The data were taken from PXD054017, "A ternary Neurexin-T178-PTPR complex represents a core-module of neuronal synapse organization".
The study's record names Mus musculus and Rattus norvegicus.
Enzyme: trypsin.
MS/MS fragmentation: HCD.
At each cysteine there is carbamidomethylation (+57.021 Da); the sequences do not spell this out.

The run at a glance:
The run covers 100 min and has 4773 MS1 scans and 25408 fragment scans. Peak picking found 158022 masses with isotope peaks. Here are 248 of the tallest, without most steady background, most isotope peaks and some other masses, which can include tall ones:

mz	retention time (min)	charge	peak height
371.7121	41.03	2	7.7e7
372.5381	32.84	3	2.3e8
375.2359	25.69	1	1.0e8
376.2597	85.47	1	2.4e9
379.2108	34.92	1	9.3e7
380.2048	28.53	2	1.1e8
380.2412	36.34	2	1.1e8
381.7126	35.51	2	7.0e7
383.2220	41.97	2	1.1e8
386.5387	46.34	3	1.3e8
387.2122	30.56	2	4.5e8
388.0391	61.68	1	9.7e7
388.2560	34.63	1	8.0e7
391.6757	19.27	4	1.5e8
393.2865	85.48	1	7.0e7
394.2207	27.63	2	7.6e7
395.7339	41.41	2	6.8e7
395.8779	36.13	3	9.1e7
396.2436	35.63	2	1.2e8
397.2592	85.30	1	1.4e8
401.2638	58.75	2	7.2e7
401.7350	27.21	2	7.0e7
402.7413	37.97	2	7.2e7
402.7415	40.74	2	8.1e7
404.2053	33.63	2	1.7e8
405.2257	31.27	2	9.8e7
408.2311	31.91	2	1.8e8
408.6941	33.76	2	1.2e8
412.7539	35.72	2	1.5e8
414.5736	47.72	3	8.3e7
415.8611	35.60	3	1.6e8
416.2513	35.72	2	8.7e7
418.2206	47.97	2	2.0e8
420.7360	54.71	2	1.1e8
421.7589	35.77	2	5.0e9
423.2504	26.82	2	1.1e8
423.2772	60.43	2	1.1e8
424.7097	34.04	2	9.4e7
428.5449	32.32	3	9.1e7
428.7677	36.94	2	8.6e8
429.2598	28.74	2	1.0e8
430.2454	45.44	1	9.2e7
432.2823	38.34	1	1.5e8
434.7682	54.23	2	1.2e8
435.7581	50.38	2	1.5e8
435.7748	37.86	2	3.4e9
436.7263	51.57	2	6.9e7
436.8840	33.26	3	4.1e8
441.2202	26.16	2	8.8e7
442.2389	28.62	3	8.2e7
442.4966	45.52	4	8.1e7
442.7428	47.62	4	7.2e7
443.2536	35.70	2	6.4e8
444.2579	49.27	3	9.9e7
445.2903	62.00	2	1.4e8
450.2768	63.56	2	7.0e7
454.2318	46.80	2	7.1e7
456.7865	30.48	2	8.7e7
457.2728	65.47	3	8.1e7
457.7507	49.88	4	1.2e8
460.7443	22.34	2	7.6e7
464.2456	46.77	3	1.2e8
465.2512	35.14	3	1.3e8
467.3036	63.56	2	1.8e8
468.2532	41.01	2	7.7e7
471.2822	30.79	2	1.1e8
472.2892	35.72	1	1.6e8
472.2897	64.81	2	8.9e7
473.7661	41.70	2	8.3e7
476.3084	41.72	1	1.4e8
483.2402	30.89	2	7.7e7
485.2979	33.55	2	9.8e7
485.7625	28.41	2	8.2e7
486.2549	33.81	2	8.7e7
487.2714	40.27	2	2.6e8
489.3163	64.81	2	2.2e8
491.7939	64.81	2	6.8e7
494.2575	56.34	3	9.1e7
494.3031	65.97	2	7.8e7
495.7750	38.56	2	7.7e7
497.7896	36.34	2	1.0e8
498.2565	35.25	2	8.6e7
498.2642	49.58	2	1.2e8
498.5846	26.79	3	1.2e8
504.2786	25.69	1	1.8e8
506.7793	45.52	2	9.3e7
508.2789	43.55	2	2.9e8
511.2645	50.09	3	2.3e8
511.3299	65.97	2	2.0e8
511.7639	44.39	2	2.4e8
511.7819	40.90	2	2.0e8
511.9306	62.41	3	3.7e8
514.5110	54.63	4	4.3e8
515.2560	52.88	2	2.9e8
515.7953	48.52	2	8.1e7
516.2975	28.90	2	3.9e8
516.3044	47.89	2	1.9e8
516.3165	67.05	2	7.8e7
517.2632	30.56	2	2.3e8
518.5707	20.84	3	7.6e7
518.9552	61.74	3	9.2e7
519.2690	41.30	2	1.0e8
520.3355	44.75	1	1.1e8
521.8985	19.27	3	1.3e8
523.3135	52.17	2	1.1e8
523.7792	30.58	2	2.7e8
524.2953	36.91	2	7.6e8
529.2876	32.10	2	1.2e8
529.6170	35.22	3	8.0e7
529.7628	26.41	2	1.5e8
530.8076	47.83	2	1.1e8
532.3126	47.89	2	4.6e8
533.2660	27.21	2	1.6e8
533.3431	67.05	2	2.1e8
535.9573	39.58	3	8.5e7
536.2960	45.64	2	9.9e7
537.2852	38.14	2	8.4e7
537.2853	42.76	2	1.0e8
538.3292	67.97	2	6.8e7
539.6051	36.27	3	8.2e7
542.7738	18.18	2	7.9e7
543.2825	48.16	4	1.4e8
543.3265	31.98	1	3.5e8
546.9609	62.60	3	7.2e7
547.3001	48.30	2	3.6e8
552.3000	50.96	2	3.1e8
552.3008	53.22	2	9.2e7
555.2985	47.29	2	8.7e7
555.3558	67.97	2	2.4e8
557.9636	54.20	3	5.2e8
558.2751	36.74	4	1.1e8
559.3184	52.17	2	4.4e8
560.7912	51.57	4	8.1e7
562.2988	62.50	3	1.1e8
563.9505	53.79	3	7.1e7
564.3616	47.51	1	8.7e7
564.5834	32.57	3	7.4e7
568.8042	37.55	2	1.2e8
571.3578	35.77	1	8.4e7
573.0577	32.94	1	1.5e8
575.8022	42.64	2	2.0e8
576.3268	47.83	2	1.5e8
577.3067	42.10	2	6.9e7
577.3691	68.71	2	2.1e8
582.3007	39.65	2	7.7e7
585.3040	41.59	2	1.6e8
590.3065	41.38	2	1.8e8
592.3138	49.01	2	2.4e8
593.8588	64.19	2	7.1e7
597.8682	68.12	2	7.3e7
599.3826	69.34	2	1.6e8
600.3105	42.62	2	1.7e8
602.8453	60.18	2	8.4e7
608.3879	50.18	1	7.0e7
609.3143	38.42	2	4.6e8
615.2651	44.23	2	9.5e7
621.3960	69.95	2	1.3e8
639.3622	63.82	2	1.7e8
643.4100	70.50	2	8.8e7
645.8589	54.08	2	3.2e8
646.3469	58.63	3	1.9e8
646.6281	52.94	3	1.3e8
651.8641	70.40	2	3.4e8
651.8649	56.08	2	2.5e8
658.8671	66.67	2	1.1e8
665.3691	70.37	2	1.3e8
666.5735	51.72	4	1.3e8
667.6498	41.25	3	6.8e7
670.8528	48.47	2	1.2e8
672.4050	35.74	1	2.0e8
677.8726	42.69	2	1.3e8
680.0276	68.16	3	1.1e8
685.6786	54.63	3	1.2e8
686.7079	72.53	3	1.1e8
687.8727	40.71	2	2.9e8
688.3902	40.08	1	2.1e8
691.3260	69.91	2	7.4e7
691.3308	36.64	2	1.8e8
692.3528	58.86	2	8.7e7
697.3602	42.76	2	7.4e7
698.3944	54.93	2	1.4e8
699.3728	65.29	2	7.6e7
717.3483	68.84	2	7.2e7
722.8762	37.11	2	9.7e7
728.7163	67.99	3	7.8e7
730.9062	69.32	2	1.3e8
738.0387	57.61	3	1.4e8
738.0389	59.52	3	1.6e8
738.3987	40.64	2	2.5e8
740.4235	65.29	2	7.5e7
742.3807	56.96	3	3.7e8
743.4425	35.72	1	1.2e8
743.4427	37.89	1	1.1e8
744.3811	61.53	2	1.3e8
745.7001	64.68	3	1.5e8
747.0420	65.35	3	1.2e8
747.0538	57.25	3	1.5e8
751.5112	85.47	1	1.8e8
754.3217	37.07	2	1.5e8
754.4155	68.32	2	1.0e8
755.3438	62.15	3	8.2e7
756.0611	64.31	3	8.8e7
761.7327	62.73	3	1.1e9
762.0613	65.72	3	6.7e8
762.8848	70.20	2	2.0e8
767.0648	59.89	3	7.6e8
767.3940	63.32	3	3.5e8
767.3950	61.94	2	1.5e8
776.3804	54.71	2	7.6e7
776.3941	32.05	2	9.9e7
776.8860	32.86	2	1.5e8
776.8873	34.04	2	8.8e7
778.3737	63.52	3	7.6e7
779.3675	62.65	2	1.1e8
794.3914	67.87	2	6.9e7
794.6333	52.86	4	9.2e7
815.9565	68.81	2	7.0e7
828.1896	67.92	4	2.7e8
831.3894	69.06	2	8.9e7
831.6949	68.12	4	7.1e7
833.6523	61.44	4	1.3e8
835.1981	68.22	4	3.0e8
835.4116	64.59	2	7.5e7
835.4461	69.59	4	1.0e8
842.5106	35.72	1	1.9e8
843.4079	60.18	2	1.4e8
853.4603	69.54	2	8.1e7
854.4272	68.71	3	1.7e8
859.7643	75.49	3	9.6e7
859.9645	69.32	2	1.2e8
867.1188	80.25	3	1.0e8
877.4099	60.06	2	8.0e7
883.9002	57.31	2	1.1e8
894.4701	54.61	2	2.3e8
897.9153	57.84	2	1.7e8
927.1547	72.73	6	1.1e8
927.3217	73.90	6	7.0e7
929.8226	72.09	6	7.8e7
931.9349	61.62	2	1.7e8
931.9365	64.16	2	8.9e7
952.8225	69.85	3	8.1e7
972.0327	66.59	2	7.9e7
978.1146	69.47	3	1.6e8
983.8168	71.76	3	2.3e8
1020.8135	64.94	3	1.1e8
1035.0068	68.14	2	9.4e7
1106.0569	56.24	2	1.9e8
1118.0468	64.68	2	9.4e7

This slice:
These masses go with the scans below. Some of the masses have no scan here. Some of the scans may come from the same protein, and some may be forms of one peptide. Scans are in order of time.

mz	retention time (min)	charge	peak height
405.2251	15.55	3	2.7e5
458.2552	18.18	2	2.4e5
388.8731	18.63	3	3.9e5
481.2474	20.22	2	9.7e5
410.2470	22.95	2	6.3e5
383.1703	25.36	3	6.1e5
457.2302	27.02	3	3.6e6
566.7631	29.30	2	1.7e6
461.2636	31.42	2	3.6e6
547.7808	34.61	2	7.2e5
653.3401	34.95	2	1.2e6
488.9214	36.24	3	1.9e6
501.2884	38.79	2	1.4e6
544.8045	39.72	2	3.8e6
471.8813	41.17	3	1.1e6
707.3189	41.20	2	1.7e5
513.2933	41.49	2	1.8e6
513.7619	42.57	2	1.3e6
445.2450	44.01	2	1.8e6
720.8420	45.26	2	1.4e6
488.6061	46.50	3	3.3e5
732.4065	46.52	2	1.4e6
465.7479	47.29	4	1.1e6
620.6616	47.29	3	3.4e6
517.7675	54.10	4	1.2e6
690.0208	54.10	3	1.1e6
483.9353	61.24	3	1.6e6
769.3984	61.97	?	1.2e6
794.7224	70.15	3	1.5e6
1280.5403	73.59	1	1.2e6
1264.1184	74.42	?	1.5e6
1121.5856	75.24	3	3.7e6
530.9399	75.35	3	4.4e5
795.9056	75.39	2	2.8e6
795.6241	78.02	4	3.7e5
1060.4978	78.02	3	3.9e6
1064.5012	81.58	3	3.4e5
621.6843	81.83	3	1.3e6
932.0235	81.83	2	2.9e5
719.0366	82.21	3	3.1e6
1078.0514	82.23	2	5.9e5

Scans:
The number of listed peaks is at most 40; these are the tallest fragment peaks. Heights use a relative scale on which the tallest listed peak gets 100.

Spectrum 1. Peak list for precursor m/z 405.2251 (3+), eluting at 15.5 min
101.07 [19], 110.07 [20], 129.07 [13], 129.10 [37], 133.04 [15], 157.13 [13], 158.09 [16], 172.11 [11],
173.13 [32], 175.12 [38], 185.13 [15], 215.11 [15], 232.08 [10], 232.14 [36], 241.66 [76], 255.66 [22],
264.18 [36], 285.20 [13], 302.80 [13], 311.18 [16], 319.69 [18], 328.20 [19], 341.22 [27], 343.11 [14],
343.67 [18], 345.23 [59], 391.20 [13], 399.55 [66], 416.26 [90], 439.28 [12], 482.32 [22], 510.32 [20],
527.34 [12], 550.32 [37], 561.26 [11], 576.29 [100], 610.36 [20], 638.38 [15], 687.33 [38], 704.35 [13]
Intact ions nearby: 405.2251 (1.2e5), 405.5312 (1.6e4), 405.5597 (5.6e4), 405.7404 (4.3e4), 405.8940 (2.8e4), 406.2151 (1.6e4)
Candidates, best first: {"RKPGAQCALGR": "99%"}
Assigned peaks:
576.29  y5
416.26  y4
399.55  p-NH3+++
345.23  y3
175.12  y1
687.33  y6-NH3
232.14  y2
482.32  a5
255.66  b5++
510.32  b5
328.20  y3-NH3
101.07  immonium Q
319.69  b6++
158.09  y1-NH3
311.18  b6-NH3++
638.38  b6
215.11  y2-NH3
185.13  int(AL)
133.04  immonium C(cam)
157.13  int(AL-CO)
129.07  int(GA)
285.20  b2
704.35  y6
439.28  b4
232.08  int(CA)

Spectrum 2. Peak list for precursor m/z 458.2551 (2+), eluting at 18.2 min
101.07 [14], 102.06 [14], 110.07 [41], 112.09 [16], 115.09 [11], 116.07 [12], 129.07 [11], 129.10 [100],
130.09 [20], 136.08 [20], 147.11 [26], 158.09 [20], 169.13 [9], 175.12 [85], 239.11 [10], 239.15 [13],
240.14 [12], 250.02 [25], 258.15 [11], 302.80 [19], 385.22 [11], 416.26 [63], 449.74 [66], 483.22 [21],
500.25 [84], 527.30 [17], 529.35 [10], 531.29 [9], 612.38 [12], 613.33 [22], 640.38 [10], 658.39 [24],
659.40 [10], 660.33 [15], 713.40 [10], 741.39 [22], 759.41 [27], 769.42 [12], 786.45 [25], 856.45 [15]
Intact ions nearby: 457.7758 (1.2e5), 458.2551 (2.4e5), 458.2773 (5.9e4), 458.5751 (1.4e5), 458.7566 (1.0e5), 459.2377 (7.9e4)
Candidates, best first: {"RVEDLQR": "99%"}
Assigned peaks:
175.12  y1
500.25  b4
449.74  p-NH3++
416.26  y3
759.41  y6
613.33  b5
741.39  b6
483.22  b4-NH3
158.09  y1-NH3
112.09  immonium R-NH3
660.33  y5
101.07  immonium Q
102.06  immonium E
239.15  b2-NH3
385.22  b3
713.40  a6
531.29  y4

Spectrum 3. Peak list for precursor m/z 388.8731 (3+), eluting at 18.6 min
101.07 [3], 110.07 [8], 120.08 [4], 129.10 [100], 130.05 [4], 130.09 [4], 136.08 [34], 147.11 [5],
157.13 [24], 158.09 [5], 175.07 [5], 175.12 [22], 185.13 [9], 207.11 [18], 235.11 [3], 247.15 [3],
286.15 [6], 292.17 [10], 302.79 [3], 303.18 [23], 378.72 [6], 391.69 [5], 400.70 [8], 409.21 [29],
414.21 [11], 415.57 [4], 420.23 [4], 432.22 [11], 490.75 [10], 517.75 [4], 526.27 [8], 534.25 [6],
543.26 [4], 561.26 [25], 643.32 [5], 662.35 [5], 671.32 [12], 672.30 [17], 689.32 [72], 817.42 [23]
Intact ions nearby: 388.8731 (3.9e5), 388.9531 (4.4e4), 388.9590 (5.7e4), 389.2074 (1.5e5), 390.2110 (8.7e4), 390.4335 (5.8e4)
Candidates, best first: {"LAYKQEEQR": "99%"}
Assigned peaks:
689.32  y5
136.08  immonium Y
409.21  y6++
561.26  y4
157.13  a2
817.42  y6
303.18  y2
175.12  y1
207.11  int(AY-CO)
672.30  y5-NH3
671.32  y5-H2O
432.22  y3
414.21  y3-H2O
292.17  int(YK)
490.75  y7++
185.13  b2
526.27  y8++
400.70  y6-NH3++
286.15  y2-NH3
158.09  y1-NH3
517.75  y8-NH3++
420.23  int(YKQ)
543.26  y4-H2O
101.07  immonium Q
235.11  int(AY)

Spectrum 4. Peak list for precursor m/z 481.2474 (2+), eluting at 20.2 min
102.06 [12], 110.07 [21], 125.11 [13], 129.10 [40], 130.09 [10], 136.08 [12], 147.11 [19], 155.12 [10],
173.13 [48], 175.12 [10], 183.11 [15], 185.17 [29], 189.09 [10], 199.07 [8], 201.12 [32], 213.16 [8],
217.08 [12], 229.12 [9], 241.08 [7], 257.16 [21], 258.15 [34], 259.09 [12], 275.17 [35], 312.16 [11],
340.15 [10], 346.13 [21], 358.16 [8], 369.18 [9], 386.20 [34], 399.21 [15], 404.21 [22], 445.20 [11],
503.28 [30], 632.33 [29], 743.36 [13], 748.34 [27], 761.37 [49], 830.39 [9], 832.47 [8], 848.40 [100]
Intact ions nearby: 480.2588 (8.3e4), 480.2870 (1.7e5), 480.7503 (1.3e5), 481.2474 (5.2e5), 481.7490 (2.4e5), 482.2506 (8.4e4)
Candidates, best first: {"LSEEVEQK": "99%"}
Assigned peaks:
848.40  y7
761.37  y6
173.13  a2
129.10  y1-H2O
275.17  y2
258.15  y2-NH3
386.20  y3-H2O
201.12  b2
503.28  y4
632.33  y5
404.21  y3
346.13  int(SEE)
257.16  y2-H2O
147.11  y1
183.11  b2-H2O
743.36  y6-H2O
102.06  immonium E
259.09  int(EE)
217.08  int(SE)
312.16  b3-H2O
445.20  int(SEEV)
130.09  y1-NH3
340.15  int(EEV-H2O)
189.09  int(SE-CO)
830.39  y7-H2O
229.12  int(EV)
358.16  int(EEV)
199.07  int(SE-H2O)
241.08  int(EE-H2O)

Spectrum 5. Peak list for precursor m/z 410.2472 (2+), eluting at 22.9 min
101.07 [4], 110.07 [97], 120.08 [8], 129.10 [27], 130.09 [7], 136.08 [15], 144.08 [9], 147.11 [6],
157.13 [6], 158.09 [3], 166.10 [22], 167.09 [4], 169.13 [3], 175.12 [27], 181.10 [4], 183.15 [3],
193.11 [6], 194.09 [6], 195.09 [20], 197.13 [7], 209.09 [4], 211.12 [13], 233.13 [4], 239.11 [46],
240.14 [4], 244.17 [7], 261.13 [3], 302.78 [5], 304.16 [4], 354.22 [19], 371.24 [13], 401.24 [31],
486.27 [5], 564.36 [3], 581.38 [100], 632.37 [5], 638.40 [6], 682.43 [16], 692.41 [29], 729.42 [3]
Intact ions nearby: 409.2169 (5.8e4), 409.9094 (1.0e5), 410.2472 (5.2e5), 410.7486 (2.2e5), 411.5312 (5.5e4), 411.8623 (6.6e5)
Candidates, best first: {"HTPLPVR": "98%"}
Assigned peaks:
581.38  y5
110.07  immonium H
239.11  b2
401.24  p-H2O++
175.12  y1
354.22  y3-NH3
682.43  y6
211.12  a2
371.24  y3
197.13  int(PV)
564.36  y5-NH3
158.09  y1-NH3
169.13  int(PV-CO)

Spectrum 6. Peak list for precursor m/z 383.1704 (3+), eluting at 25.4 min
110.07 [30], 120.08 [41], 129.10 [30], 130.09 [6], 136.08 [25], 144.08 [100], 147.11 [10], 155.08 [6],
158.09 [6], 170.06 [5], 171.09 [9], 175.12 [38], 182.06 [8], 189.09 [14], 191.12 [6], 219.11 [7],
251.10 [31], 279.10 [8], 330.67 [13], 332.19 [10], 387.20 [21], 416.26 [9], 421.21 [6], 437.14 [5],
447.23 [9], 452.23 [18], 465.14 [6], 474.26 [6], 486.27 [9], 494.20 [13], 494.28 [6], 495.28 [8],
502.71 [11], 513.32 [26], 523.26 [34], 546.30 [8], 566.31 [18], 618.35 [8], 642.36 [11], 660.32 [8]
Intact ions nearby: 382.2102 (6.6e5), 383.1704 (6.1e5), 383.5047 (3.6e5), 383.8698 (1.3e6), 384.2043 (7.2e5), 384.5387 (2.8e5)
Candidates, best first: unassigned

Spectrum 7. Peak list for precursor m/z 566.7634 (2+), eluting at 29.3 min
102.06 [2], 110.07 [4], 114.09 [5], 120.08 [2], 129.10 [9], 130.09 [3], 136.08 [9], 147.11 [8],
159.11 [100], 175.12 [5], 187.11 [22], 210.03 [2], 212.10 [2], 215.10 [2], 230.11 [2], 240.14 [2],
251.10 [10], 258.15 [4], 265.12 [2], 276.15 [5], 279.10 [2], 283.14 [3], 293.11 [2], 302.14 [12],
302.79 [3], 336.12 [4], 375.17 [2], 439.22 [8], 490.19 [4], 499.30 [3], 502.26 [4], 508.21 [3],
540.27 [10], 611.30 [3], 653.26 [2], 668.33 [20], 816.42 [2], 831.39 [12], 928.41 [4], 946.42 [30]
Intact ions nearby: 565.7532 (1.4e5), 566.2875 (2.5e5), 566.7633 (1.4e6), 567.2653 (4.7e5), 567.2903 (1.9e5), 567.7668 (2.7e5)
Candidates, best first: {"SVDYGATYEK": "99%"}
Assigned peaks:
159.11  a2
946.42  y8
187.11  b2
668.33  y6
302.14  b3
831.39  y7
251.10  int(DY-CO)
540.27  y4
136.08  immonium Y
129.10  y1-H2O
439.22  y3
147.11  y1
276.15  y2
928.41  y8-H2O
258.15  y2-H2O
336.12  int(DYG)
130.09  y1-NH3
611.30  y5
230.11  int(GAT)
215.10  int(VD)
279.10  int(DY)
265.12  int(TY)
212.10  int(GAT-H2O)
102.06  immonium E
293.11  int(YE)

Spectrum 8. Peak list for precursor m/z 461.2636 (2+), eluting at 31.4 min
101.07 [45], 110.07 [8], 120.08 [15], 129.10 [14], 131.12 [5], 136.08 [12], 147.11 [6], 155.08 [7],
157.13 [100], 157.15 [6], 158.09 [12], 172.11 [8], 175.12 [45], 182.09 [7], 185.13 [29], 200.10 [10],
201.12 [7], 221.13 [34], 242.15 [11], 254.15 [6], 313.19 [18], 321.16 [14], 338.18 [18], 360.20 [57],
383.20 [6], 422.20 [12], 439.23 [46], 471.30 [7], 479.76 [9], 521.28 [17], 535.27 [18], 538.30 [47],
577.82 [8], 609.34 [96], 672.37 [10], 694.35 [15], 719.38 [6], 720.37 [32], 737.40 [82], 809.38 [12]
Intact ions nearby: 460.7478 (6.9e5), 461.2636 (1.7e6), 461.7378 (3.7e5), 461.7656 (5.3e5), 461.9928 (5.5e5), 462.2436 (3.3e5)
Candidates, best first: {"ALQAVTYR": "99%"}
Assigned peaks:
157.13  a2
609.34  y5
737.40  y6
360.20  y6-H2O++
538.30  y4
439.23  y3
101.07  immonium Q
175.12  y1
720.37  y6-NH3
185.13  b2
338.18  y2
313.19  b3
521.28  y4-NH3
321.16  y2-NH3
136.08  immonium Y
158.09  y1-NH3
242.15  int(LQ)
200.10  int(QA)
172.11  int(QA-CO)
201.12  int(VT)
719.38  y6-H2O

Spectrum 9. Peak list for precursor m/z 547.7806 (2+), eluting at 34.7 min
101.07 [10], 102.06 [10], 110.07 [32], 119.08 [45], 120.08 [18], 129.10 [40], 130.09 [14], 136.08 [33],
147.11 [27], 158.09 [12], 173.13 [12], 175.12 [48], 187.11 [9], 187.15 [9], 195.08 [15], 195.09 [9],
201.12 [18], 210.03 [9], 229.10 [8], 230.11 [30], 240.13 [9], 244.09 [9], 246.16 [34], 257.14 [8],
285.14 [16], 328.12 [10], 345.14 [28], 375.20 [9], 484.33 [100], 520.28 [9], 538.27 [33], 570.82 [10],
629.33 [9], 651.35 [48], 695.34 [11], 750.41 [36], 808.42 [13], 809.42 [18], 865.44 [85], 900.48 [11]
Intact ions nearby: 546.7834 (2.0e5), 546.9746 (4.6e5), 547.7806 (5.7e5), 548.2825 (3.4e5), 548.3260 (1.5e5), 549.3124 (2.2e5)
Candidates, best first: {"TQDVLYEAR": "99%"}
Assigned peaks:
865.44  y7
175.12  y1
651.35  y5
750.41  y6
246.16  y2
136.08  immonium Y
538.27  y4
230.11  b2
345.14  b3
158.09  y1-NH3
102.06  immonium E
101.07  immonium Q
328.12  b3-NH3
375.20  y3
244.09  int(QD)

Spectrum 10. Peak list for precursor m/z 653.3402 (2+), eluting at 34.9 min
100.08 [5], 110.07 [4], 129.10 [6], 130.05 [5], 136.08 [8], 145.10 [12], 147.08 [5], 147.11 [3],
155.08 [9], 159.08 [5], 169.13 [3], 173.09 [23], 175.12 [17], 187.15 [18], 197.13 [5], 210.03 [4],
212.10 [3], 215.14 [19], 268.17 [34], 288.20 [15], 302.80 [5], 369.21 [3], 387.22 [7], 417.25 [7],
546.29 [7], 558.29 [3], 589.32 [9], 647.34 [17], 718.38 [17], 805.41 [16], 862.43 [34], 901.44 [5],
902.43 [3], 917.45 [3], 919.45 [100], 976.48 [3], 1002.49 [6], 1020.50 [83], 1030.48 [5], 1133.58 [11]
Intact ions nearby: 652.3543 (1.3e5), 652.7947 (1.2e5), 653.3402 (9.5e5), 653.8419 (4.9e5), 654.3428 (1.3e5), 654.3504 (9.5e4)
Candidates, best first: {"ATLTGGSATEELR": "99%"}
Assigned peaks:
919.45  y9
1020.50  y10
862.43  y8
268.17  b3-H2O
173.09  b2
215.14  int(TL)
187.15  int(TL-CO)
718.38  y6
175.12  y1
647.34  y5
805.41  y7
288.20  y2
145.10  a2
1133.58  y11
155.08  b2-H2O
546.29  y4
387.22  b4
417.25  y3
1002.49  y10-H2O
197.13  int(TL-H2O)
159.08  int(TG)
901.44  y9-H2O
558.29  y11-H2O++
902.43  y9-NH3
369.21  b4-H2O

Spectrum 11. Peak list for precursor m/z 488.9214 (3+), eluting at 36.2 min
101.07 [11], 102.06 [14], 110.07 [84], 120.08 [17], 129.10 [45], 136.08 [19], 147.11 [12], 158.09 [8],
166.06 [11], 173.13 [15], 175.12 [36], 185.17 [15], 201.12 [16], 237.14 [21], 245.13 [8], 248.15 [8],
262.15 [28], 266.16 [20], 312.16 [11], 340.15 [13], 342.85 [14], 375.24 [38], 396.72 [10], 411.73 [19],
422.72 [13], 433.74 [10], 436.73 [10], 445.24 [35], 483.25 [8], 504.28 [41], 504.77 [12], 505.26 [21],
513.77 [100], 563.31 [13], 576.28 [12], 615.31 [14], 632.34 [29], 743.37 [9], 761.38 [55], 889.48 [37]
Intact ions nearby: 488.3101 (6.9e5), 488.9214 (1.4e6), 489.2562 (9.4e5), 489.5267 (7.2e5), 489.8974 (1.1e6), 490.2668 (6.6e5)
Candidates, best first: {"(-17.03)-QDLVHKEQELSR": "99%"}
Assigned peaks:
513.77  y8++
110.07  immonium H
761.38  y6
504.28  y4
375.24  y3
889.48  y7
175.12  y1
445.24  y7++
632.34  y5
262.15  y2
505.26  y8-NH3++
237.14  int(VH)
266.16  int(HK)
201.12  int(LS)
173.13  int(LS-CO)
615.31  y5-NH3
102.06  immonium E
563.31  y9++
340.15  b3
576.28  b5
504.77  y8-H2O++
312.16  a3
101.07  immonium Q
436.73  y7-NH3++
743.37  y6-H2O
158.09  y1-NH3
245.13  y2-NH3
483.25  p-NH3+++

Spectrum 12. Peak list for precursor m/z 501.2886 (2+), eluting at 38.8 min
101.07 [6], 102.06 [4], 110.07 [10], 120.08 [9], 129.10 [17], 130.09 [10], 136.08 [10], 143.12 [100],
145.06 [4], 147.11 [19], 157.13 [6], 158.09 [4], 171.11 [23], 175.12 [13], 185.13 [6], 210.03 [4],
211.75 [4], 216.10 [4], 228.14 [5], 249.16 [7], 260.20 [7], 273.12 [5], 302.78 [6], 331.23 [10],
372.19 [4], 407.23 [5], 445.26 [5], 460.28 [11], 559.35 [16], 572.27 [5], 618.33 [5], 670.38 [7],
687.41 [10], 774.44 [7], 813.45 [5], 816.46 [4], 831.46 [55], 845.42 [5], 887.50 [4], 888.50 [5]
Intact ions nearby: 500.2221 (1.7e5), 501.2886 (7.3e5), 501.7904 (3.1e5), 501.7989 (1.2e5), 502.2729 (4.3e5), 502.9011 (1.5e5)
Candidates, best first: {"GLGSQVEALK": "99%"}
Assigned peaks:
143.12  a2
831.46  y8
171.11  b2
147.11  y1
129.10  y1-H2O
559.35  y5
460.28  y4
687.41  y6
130.09  y1-NH3
331.23  y3
670.38  y6-NH3
774.44  y7
260.20  y2
101.07  immonium Q
185.13  int(AL)
157.13  int(AL-CO)
228.14  b3
813.45  y8-H2O
407.23  y8-H2O++
273.12  int(GSQ)
216.10  int(SQ)
145.06  int(GS)
372.19  int(GSQV)
102.06  immonium E

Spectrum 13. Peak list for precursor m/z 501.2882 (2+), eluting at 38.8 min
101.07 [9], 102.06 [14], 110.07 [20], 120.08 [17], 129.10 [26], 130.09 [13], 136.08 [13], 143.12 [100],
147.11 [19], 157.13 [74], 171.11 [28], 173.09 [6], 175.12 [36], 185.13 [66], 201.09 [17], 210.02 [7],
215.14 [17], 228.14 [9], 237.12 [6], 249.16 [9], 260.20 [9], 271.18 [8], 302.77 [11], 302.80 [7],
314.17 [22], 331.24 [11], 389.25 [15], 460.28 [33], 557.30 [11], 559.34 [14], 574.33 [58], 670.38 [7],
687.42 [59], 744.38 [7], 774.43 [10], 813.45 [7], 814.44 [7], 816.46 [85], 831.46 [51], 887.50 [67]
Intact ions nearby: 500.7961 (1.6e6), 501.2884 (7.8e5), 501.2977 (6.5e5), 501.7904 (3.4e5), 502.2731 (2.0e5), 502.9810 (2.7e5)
Same precursor as scan 12 and at about the same time. Recurring here: scan 12's b3, y1, y2, y3, y4, y5, y7 and y8.
Candidates, best first: {"GLGSQVEALK": "99%"}
Assigned peaks:
143.12  a2
831.46  y8
460.28  y4
171.11  b2
129.10  y1-H2O
147.11  y1
102.06  immonium E
559.34  y5
130.09  y1-NH3
331.24  y3
774.43  y7
101.07  immonium Q
228.14  b3
260.20  y2
814.44  y8-NH3
670.38  y6-NH3
813.45  y8-H2O
Further peaks fit a co-eluting peptide: IAELNATIR (2+, m/z 500.80): y1 175.12, b2 185.13, b3 314.17, y3 389.25, y5 574.33, y6 687.42, y7 816.46, y8 887.50

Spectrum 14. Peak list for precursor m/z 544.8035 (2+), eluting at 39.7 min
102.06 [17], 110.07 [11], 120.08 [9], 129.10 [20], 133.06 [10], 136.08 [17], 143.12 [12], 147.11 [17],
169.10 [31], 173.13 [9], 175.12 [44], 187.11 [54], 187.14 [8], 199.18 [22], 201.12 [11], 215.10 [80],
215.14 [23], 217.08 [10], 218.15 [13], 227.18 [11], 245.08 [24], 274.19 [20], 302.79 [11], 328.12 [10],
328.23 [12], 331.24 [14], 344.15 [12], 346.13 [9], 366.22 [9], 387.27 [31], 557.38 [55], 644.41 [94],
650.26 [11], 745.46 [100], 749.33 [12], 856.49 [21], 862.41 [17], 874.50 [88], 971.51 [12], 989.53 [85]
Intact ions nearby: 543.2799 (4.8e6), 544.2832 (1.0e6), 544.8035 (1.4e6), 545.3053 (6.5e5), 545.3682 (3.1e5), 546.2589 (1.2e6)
Candidates, best first: {"VDETSGLIVR": "99%"}
Assigned peaks:
745.46  y7
644.41  y6
874.50  y8
989.53  y9
215.10  b2
557.38  y5
187.11  a2
175.12  y1
387.27  y3
245.08  int(DE)
199.18  int(LI-CO)
856.49  y8-H2O
274.19  y2
102.06  immonium E
344.15  b3
971.51  y9-H2O
227.18  int(LI)
217.08  int(DE-CO)
328.12  int(DET-H2O)
346.13  int(DET)

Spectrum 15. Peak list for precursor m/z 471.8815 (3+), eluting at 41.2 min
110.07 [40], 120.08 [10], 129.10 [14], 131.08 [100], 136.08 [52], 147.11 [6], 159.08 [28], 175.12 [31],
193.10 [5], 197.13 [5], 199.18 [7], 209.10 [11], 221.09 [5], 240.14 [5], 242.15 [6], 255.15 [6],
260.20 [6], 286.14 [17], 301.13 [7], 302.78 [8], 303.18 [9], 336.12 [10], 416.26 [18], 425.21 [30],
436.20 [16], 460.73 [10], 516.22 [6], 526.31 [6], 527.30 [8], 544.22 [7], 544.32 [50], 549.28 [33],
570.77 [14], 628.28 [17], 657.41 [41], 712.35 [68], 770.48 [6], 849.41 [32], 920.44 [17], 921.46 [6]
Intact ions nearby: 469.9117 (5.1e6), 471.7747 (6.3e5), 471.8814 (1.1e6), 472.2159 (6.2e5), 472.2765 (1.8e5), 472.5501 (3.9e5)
Candidates, best first: {"SADGYAHYLTCR": "99%"}
Assigned peaks:
131.08  a2
712.35  y5
136.08  immonium Y
110.07  immonium H
549.28  y4
849.41  y6
175.12  y1
425.21  y6++
159.08  b2
920.44  y7
628.28  y10++
436.20  y3
570.77  y9++
209.10  int(AH)
336.12  int(DGY)
460.73  y7++
301.13  int(HY)
193.10  int(GY-CO)
221.09  int(GY)
Further peaks fit a co-eluting peptide: GDIIQLQR (2+, m/z 471.77): b3 286.14, y2 303.18, y3 416.26, y4 544.32, y5 657.41

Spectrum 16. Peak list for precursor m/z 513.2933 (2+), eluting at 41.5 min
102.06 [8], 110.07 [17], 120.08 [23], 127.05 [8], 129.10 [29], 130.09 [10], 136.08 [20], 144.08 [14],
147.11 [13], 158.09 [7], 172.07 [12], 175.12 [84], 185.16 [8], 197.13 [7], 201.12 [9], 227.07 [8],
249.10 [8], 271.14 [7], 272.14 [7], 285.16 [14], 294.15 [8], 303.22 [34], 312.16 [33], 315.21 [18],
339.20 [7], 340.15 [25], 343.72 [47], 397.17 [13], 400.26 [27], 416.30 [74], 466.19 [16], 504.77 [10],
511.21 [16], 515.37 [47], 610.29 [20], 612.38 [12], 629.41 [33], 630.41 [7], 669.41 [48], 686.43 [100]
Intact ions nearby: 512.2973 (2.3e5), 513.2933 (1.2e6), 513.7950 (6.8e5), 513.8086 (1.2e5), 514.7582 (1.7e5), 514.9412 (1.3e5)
Candidates, best first: {"(-17.03)-QDIGNVIKR": "99%"}
Assigned peaks:
686.43  y6
175.12  y1
416.30  y3
669.41  y6-NH3
343.72  y6++
515.37  y4
303.22  y2
312.16  a3
629.41  y5
400.26  y7++
340.15  b3
610.29  b6
315.21  y5++
511.21  b5
285.16  int(IGN)
397.17  b4
612.38  y5-NH3
172.07  int(GN)
504.77  p-NH3++
227.07  b2
271.14  int(GNV)
158.09  y1-NH3

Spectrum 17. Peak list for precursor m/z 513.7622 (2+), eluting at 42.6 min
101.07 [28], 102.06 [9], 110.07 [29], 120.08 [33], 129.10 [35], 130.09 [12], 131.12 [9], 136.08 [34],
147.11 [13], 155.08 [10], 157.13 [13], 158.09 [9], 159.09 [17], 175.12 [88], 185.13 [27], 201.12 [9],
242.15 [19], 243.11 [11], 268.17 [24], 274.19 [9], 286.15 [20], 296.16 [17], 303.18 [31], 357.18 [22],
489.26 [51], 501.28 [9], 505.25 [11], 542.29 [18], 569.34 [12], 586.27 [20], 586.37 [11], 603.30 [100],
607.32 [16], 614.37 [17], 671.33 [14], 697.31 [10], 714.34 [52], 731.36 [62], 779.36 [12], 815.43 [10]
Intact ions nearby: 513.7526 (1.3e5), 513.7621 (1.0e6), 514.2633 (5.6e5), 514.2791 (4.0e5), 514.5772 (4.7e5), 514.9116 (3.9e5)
Candidates, best first: {"(-17.03)-QAIQNWQR": "99%"}
Assigned peaks:
603.30  y4
175.12  y1
731.36  y5
714.34  y5-NH3
489.26  y3
303.18  y2
101.07  immonium Q
185.13  int(AI)
268.17  a3
586.27  y4-NH3
286.15  y2-NH3
242.15  int(IQ)
296.16  b3
159.09  immonium W
157.13  int(AI-CO)
505.25  p-NH3++
243.11  int(QN)
155.08  a2
158.09  y1-NH3

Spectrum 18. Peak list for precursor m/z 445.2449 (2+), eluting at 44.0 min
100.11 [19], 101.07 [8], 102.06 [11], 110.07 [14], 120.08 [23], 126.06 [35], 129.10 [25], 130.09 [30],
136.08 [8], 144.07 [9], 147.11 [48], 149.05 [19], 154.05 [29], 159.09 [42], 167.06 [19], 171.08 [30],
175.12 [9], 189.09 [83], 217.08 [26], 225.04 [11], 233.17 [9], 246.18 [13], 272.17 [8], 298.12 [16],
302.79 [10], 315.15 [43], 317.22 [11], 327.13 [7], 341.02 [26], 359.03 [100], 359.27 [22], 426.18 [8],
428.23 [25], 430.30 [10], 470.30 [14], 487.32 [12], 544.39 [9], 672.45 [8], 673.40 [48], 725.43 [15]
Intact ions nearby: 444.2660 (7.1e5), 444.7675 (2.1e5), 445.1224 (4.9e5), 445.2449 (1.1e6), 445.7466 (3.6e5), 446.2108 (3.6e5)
Candidates, best first: {"SEWQLVK": "99%"}
Assigned peaks:
189.09  a2
147.11  y1
673.40  y5
159.09  immonium W
130.09  y1-NH3
217.08  b2
129.10  y1-H2O
428.23  int(WQL)
359.27  y3
470.30  y4-NH3
246.18  y2
487.32  y4
102.06  immonium E
101.07  immonium Q

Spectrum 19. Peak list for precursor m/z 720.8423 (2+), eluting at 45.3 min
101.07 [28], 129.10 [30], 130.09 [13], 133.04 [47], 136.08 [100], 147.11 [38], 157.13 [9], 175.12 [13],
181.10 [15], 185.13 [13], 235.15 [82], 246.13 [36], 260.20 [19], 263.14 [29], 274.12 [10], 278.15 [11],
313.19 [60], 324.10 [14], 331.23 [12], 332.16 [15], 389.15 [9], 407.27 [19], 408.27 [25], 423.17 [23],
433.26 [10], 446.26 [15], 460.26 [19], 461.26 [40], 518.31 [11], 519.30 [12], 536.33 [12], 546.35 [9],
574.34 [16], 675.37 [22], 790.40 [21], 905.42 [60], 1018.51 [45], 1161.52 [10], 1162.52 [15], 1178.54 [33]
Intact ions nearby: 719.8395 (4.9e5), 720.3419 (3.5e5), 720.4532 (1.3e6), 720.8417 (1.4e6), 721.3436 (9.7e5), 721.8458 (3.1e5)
Candidates, best first: {"VYCLDDTQDALK": "99%"}
Assigned peaks:
136.08  immonium Y
235.15  a2
905.42  y8
133.04  immonium C(cam)
1018.51  y9
147.11  y1
246.13  int(CL-CO)
1178.54  y10
129.10  y1-H2O
263.14  b2
101.07  immonium Q
423.17  b3
675.37  y6
790.40  y7
260.20  y2
1162.52  y10-NH3 isotope
446.26  y4
324.10  int(YC)
130.09  y1-NH3
185.13  int(AL)
331.23  y3
1161.52  y10-NH3
274.12  int(CL)
157.13  int(AL-CO)
389.15  int(CLD)

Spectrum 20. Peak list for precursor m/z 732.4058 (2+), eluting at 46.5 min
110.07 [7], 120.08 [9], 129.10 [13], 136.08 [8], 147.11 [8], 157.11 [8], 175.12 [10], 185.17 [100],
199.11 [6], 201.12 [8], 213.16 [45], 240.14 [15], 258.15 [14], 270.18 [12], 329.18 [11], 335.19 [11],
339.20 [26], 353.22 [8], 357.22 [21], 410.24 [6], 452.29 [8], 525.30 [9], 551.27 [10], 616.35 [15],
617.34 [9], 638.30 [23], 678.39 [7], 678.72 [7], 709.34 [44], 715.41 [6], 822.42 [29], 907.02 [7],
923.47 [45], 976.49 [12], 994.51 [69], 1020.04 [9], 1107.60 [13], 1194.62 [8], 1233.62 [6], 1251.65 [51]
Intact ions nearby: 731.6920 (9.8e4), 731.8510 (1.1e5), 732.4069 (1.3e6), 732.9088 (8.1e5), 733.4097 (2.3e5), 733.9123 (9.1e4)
Candidates, best first: {"VIGSIATIASSESTK": "99%"}
Assigned peaks:
185.17  a2
994.51  y10
1251.65  y13
213.16  b2
923.47  y9
709.34  y7
822.42  y8
339.20  b4-H2O
638.30  y6
357.22  b4
240.14  int(IGS-H2O)
258.15  int(IGS)
1107.60  y11
129.10  y1-H2O
270.18  b3
976.49  y10-H2O
335.19  y3
329.18  int(GSIA)
551.27  y5
452.29  b5-H2O
1194.62  y12
201.12  int(SI)
147.11  y1
1233.62  y13-H2O

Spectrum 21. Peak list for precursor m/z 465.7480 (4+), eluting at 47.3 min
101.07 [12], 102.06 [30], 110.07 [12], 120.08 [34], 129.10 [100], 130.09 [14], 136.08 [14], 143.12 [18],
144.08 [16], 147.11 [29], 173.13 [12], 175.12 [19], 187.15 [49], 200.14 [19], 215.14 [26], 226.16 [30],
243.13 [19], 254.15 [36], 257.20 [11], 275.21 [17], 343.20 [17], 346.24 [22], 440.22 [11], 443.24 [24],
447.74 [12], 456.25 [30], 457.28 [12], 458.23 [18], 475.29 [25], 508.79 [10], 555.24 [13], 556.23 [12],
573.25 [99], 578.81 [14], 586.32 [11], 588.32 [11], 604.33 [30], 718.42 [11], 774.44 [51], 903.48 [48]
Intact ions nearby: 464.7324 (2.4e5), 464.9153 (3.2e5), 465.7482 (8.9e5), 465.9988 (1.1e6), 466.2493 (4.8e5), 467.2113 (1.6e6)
Candidates, best first: {"KVDDDLGTIEGLEEAKK": "99%"}
Assigned peaks:
129.10  y1-H2O
573.25  b5
774.44  y7
187.15  int(TI-CO)
903.48  y8
604.33  y5
102.06  immonium E
147.11  y1
215.14  int(TI)
475.29  y4
443.24  y8-H2O++
346.24  y3
200.14  int(AK)
243.13  int(IE)
458.23  b4
275.21  y2
343.20  b3
578.81  y11-H2O++
130.09  y1-NH3
555.24  b5-H2O
556.23  b5-NH3
457.28  y4-H2O
440.22  b4-H2O
257.20  y2-H2O
586.32  y5-H2O
508.79  y9++

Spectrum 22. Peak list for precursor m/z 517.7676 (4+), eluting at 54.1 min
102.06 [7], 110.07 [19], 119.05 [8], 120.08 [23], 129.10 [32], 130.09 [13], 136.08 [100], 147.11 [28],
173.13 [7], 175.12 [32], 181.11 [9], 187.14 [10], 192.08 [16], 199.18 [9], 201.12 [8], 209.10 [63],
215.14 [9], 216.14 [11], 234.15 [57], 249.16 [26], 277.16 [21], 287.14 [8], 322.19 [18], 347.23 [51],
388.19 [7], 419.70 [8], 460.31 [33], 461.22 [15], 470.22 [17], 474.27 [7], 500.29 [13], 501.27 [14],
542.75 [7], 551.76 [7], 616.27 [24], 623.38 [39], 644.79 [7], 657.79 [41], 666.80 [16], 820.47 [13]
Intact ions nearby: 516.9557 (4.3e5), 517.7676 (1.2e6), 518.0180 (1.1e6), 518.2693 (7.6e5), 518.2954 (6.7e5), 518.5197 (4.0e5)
Candidates, best first: {"AHLEYSHTYETLYILSK": "99%"}
Assigned peaks:
136.08  immonium Y
209.10  b2
234.15  y2
347.23  y3
657.79  b11-H2O++
623.38  y5
460.31  y4
129.10  y1-H2O
147.11  y1
249.16  int(LY-CO)
616.27  b10++
277.16  int(LY)
110.07  immonium H
322.19  b3
470.22  b8++
666.80  b11++
461.22  b8-H2O++
130.09  y1-NH3
216.14  y2-H2O
187.14  int(TL-CO)
181.11  a2
215.14  int(TL)
201.12  int(LS)
419.70  b7++
551.76  b9++
542.75  b9-H2O++
102.06  immonium E
173.13  int(LS-CO)

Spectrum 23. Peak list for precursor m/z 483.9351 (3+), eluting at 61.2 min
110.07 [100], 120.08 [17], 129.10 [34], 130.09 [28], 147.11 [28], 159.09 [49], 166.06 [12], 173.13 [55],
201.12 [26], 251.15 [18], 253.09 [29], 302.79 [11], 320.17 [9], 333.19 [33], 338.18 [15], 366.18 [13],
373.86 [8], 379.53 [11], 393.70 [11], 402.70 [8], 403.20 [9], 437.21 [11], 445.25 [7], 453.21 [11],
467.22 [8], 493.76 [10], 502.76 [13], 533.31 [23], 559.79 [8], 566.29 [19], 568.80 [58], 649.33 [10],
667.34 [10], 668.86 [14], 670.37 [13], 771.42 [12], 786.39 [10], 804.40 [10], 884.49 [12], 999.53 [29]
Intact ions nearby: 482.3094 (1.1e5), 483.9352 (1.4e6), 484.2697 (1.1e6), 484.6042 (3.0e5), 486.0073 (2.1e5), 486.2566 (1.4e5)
Candidates, best first: {"LSIHDITHSLWK": "99%"}
Assigned peaks:
110.07  immonium H
568.80  y9++
173.13  a2
159.09  immonium W
129.10  y1-H2O
333.19  y2
999.53  y8
253.09  int(HD)
147.11  y1
130.09  y1-NH3
201.12  b2
533.31  y4
566.29  b5
251.15  int(IH)
338.18  int(SIH)
668.86  y11++
670.37  y5
366.18  int(IHD)
502.76  b9++
771.42  y6
884.49  y7
379.53  y9+++
453.21  int(SIHD)
493.76  b9-H2O++
320.17  int(SIH-H2O)
467.22  int(HDIT)
559.79  y9-H2O++

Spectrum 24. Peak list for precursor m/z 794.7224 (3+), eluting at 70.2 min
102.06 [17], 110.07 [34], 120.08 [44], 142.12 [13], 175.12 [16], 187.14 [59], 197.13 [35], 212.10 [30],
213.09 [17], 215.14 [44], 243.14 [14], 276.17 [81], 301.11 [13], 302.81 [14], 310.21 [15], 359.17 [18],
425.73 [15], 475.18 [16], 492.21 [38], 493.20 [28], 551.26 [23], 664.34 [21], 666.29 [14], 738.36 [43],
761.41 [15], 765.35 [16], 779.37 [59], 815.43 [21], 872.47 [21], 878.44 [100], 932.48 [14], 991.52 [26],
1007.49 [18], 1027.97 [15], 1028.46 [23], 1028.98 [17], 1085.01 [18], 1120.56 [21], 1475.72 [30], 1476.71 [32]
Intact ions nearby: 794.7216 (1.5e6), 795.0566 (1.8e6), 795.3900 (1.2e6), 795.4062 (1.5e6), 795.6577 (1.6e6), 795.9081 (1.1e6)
Candidates, best first: {"ITLSDFTEPEELMDKELDTR": "90%"}
Assigned peaks:
276.17  y2
187.14  a2
120.08  immonium F
215.14  b2
738.36  y12++
197.13  b2-H2O
1475.72  y12
493.20  int(DFTE)
1120.56  y9
1007.49  y8
102.06  immonium E
175.12  y1
761.41  y6
310.21  b3-H2O
1027.97  y17++

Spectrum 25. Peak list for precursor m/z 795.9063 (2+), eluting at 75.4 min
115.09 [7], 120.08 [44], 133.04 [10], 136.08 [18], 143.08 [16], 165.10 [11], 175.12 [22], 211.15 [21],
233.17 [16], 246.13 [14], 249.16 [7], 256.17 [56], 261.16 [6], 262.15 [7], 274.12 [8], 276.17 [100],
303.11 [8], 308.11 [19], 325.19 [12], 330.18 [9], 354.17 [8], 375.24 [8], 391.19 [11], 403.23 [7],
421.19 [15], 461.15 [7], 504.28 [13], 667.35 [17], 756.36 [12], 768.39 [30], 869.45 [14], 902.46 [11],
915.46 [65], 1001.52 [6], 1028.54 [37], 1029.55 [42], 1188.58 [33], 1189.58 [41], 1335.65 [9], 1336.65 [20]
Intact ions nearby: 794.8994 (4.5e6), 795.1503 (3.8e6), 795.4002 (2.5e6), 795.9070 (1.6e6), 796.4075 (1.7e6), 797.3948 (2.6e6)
Candidates, best first: {"AALFCIFTYLDTR": "99%"}
Assigned peaks:
276.17  y2
915.46  y7
256.17  b3
120.08  immonium F
1029.55  y8 isotope
1189.58  y9 isotope
1028.54  y8
1188.58  y9
768.39  y6
175.12  y1
308.11  int(FC)
136.08  immonium Y
667.35  y5
143.08  b2
233.17  int(LF-CO)
421.19  int(LFC)
246.13  int(CI-CO)
504.28  y4
391.19  y3
133.04  immonium C(cam)
1335.65  y10
274.12  int(CI)
375.24  a4
115.09  a2
403.23  b4
261.16  int(LF)

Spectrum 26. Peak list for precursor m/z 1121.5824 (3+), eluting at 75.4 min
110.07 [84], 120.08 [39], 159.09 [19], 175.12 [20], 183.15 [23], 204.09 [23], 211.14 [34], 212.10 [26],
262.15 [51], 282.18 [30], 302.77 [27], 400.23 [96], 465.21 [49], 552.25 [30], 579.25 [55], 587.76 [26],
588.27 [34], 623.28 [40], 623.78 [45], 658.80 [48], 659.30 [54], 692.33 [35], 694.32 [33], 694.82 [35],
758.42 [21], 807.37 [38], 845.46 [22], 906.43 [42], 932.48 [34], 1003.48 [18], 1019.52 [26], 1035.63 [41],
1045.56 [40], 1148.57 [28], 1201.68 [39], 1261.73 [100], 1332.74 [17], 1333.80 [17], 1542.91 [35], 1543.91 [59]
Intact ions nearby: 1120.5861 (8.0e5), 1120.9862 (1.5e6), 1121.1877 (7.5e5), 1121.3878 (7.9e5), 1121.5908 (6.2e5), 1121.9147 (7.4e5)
Candidates, best first: {"TNSICDGAAAAAAAAAAASGFPLAPEPAALLAVPGAR": "60%"}
Assigned peaks:
1261.73  y13
400.23  y4
1543.91  y16 isotope
1035.63  y11
1201.68  y27++
120.08  immonium F
1542.91  y16
282.18  int(PLA)
175.12  y1
1332.74  y14

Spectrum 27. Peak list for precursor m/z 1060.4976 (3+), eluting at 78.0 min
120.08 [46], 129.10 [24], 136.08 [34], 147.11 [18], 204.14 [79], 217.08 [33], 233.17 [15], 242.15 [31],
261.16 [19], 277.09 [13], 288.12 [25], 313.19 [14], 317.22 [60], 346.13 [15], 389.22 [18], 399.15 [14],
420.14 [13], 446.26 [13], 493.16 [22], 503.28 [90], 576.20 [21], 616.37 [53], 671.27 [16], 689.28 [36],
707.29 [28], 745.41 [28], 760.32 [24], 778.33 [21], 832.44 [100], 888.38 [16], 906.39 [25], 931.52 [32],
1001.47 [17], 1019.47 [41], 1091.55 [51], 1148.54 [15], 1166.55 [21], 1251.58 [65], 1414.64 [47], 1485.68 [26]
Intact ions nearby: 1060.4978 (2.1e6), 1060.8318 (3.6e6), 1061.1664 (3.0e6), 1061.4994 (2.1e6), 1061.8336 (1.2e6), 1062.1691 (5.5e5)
Candidates, best first: {"SEEM(+15.99)TLAQLFLQSEAAYCCVSELGELGK": "99%"}
Assigned peaks:
832.44  y8
503.28  y5
204.14  y2
1251.58  y11
317.22  y3
616.37  y6
1091.55  y10
1414.64  y12
120.08  immonium F
1019.47  b9
689.28  b6-H2O
136.08  immonium Y
217.08  b2
931.52  y9
242.15  int(QL)
707.29  b6
745.41  y7
1485.68  y13
906.39  b8
288.12  int(SEA)
760.32  b7-H2O
129.10  y1-H2O
493.16  b4
778.33  b7
1166.55  b10
576.20  b5-H2O
261.16  int(LF)
389.22  int(QLF)
147.11  y1
1001.47  b9-H2O
888.38  b8-H2O
1148.54  b10-H2O
346.13  b3
233.17  int(LF-CO)
313.19  int(LAQ)
446.26  y4
420.14  int(CCV)
277.09  int(EM(+15.99))

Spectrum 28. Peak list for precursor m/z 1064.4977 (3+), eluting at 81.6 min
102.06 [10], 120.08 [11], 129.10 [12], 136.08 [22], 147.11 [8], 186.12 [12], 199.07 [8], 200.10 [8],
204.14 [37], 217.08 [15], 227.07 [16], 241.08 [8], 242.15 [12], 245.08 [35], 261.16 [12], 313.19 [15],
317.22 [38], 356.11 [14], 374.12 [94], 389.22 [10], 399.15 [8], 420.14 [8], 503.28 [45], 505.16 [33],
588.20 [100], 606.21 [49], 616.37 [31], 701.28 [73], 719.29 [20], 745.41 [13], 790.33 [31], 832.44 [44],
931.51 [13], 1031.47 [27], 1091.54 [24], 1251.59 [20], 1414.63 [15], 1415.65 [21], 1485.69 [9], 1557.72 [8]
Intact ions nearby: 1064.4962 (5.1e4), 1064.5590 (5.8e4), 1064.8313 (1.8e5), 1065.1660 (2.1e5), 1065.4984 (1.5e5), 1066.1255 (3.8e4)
Relative to scan 27, the neutral mass is about 12.00 Da heavier. Shared peaks include that scan's y6, y7, y8, y9, y10, y11, y12 and y13. Moved by the same mass: scan 27's b4 to 505.16, b6 to 719.29, b7 to 790.33, b9 to 1031.47.
Candidates, best first: {"(+27.99)-SEEMTLAQLFLQSEAAYCCVSELGELGK": "90%"}
Assigned peaks:
588.20  b5-H2O
374.12  b3
701.28  b6-H2O
606.21  b5
503.28  y5
832.44  y8
317.22  y3
204.14  y2
245.08  b2
505.16  b4
616.37  y6
790.33  b7
1031.47  b9
1091.54  y10
136.08  immonium Y
1415.65  y12 isotope
719.29  b6
1251.59  y11
227.07  b2-H2O
313.19  int(LAQ)
217.08  a2
1414.63  y12
356.11  b3-H2O
931.51  y9
745.41  y7
186.12  y2-H2O
242.15  int(QL)
129.10  y1-H2O
261.16  int(LF)
120.08  immonium F
389.22  int(QLF)
102.06  immonium E
1485.69  y13
200.10  int(AQ)
147.11  y1
420.14  int(CCV)

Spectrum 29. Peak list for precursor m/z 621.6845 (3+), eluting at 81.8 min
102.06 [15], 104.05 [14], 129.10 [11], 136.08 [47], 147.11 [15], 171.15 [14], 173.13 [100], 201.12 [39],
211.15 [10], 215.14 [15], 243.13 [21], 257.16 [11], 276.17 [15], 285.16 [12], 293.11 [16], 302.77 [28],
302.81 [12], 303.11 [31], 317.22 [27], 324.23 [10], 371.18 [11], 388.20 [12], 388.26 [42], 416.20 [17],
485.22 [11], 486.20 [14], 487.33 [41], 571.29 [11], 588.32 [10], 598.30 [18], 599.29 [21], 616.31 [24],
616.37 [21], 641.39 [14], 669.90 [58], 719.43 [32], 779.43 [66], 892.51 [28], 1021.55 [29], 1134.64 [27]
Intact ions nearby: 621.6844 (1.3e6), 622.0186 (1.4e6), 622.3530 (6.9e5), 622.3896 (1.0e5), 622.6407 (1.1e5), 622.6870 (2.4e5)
Candidates, best first: {"SLMGNIIIELYEVAGIK": "99%"}
Assigned peaks:
173.13  a2
779.43  y7
136.08  immonium Y
388.26  y4
487.33  y5
201.12  b2
303.11  int(MGN)
1021.55  y9
892.51  y8
1134.64  y10
317.22  y3
616.31  b6
243.13  int(IE)
616.37  y6
599.29  b6-NH3
598.30  b6-H2O
416.20  int(LMGN)
293.11  int(YE)
147.11  y1
215.14  int(IE-CO)
102.06  immonium E
486.20  b5-NH3
104.05  immonium M
285.16  int(GNI)
485.22  b5-H2O
371.18  b4-H2O
129.10  y1-H2O
588.32  a6

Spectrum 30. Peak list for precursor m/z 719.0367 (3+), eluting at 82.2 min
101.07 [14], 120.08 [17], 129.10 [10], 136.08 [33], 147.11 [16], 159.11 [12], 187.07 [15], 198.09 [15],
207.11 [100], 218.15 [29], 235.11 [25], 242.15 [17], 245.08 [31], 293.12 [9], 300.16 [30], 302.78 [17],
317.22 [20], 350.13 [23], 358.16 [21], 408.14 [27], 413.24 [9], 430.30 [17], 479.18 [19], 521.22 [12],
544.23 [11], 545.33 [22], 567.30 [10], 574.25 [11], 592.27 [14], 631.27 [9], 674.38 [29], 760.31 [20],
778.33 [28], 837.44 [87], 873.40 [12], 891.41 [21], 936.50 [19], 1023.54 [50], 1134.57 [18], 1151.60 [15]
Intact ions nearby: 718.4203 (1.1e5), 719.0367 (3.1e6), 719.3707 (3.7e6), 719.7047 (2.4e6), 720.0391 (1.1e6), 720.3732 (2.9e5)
Candidates, best first: {"SFDELGEIIQSVYEDLVAK": "99%"}
Assigned peaks:
207.11  a2
837.44  y7
1023.54  y9
136.08  immonium Y
245.08  int(DE)
300.16  int(ELG)
218.15  y2
674.38  y6
778.33  b7
408.14  int(YED)
235.11  b2
350.13  b3
545.33  y5
891.41  b8
358.16  int(DEL)
760.31  b7-H2O
317.22  y3
479.18  b4
936.50  y8
1134.57  y10-NH3
430.30  y4
120.08  immonium F
242.15  int(IQ)
147.11  y1
1151.60  y10
187.07  int(GE)
592.27  b5
101.07  immonium Q
521.22  int(YEDL)
873.40  b8-H2O
159.11  y3++
574.25  b5-H2O
129.10  y1-H2O
567.30  y10-H2O++
293.12  int(YE)
413.24  int(LGEI)
631.27  b6-H2O

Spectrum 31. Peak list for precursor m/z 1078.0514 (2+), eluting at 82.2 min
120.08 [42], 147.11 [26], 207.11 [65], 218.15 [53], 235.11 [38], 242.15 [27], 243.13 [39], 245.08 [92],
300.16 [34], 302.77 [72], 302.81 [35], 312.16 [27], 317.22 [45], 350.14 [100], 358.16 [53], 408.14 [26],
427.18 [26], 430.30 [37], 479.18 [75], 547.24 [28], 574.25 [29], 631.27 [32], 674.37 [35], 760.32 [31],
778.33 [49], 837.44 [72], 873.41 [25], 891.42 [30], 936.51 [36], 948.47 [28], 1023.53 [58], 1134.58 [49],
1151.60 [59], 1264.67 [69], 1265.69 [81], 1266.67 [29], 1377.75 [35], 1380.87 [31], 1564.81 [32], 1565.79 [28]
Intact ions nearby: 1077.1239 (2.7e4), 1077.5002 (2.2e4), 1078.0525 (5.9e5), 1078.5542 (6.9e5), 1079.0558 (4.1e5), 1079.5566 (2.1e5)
The same neutral mass as scan 30, at another charge and at about the same time. Shared peaks include scan 30's y2, y3, y4, y6, y7, y8, y9 and y10.
Candidates, best first: {"SFDELGEIIQSVYEDLVAK": "99%"}
Assigned peaks:
350.14  b3
245.08  int(DE)
1265.69  y11 isotope
479.18  b4
837.44  y7
1264.67  y11
207.11  a2
1151.60  y10
1023.53  y9
218.15  y2
358.16  int(DEL)
778.33  b7
1134.58  y10-NH3
317.22  y3
120.08  immonium F
243.13  int(EL)
235.11  b2
430.30  y4
936.51  y8
674.37  y6
1377.75  y12
300.16  int(ELG)
631.27  b6-H2O
760.32  b7-H2O
891.42  b8
574.25  b5-H2O
242.15  int(IQ)
147.11  y1
408.14  int(YED)
873.41  b8-H2O

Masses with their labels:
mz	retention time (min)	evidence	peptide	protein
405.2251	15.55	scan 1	RKPGAQCALGR	Sorcs3
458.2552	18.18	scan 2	RVEDLQR	Mtmr1
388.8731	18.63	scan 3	LAYKQEEQR	Mtmr1
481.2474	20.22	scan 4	LSEEVEQK	Fbxo41
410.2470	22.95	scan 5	HTPLPVR	Sorcs3
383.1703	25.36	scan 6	unknown	-
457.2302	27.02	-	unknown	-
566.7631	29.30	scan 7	SVDYGATYEK	Sorcs3
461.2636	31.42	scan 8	ALQAVTYR	Fbxo41
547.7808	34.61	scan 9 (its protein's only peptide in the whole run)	TQDVLYEAR	Cacna1b (rests on one peptide)
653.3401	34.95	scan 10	ATLTGGSATEELR	Sorcs3
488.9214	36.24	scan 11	(-17.03)-QDLVHKEQELSR	Fbxo41
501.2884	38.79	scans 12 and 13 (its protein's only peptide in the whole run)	GLGSQVEALK	Dip2b (rests on one peptide)
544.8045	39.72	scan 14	VDETSGLIVR	Unc5c
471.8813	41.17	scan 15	SADGYAHYLTCR	Sorcs3
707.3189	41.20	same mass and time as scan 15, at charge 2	SADGYAHYLTCR	Sorcs3
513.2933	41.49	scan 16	(-17.03)-QDIGNVIKR	Sorcs3
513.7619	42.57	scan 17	(-17.03)-QAIQNWQR	Fbxo41
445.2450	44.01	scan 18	SEWQLVK	Sorcs3 (or a close relative)
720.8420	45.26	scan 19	VYCLDDTQDALK	Unc5c
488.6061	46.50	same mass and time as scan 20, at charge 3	VIGSIATIASSESTK	Sorcs3
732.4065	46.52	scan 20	VIGSIATIASSESTK	Sorcs3
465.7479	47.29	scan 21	KVDDDLGTIEGLEEAKK	Myh10
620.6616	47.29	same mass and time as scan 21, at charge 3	KVDDDLGTIEGLEEAKK	Myh10
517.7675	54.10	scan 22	AHLEYSHTYETLYILSK	Fbxo41
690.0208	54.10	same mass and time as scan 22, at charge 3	AHLEYSHTYETLYILSK	Fbxo41
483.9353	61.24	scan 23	LSIHDITHSLWK	Unc5c
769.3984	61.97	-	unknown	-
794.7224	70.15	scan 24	ITLSDFTEPEELMDKELDTR	Sorcs3
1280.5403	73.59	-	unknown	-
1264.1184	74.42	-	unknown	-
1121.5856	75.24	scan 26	TNSICDGAAAAAAAAAAASGFPLAPEPAALLAVPGAR (uncertain)	Fbxo41, if the peptide is right
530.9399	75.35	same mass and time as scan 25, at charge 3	AALFCIFTYLDTR	Fbxo41
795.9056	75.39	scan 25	AALFCIFTYLDTR	Fbxo41
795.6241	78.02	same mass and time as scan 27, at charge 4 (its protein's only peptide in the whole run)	SEEM(+15.99)TLAQLFLQSEAAYCCVSELGELGK	Atp6v0a1 (rests on one peptide)
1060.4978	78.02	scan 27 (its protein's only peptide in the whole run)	SEEM(+15.99)TLAQLFLQSEAAYCCVSELGELGK	Atp6v0a1 (rests on one peptide)
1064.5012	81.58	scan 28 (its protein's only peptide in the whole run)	(+27.99)-SEEMTLAQLFLQSEAAYCCVSELGELGK	Atp6v0a1 (rests on one peptide)
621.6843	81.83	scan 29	SLMGNIIIELYEVAGIK	Sorcs3
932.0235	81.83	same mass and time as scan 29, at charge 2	SLMGNIIIELYEVAGIK	Sorcs3
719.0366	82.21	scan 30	SFDELGEIIQSVYEDLVAK	Acly
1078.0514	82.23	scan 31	SFDELGEIIQSVYEDLVAK	Acly

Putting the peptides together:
- Scans 1, 5, 7, 10, 15, 16, 18, 20, 24 and 29: 10 peptides of VPS10 domain-containing receptor SorCS3 (Sorcs3, D4A2I9, Rattus norvegicus). These scans cover residues 167-179, 230-239, 358-369, 480-496, 622-628, 676-682, 721-731, 1020-1028 and 1177-1211 of its 1219 residues. 1 of the peptides could also come from a close relative.
- Scans 2 and 3: 2 peptides of Phosphatidylinositol-3-phosphate phosphatase MTMR1 (Mtmr1, Q9Z2C4, Mus musculus). These scans cover residues 188-196 and 635-641 of its 669 residues.
- Scans 4, 8, 11, 17, 22 and 25: 6 peptides of F-box only protein 41 (Fbxo41, Q6NS60, Mus musculus). These scans cover residues 27-43, 220-227, 286-297, 463-470, 553-565 and 683-690 of its 873 residues. Scan 26 may belong here too.
- Scans 14, 19 and 23: 3 peptides of Netrin receptor UNC5C (Unc5c, Q761X5, Rattus norvegicus). These scans cover residues 111-120, 701-712 and 743-754 of its 931 residues.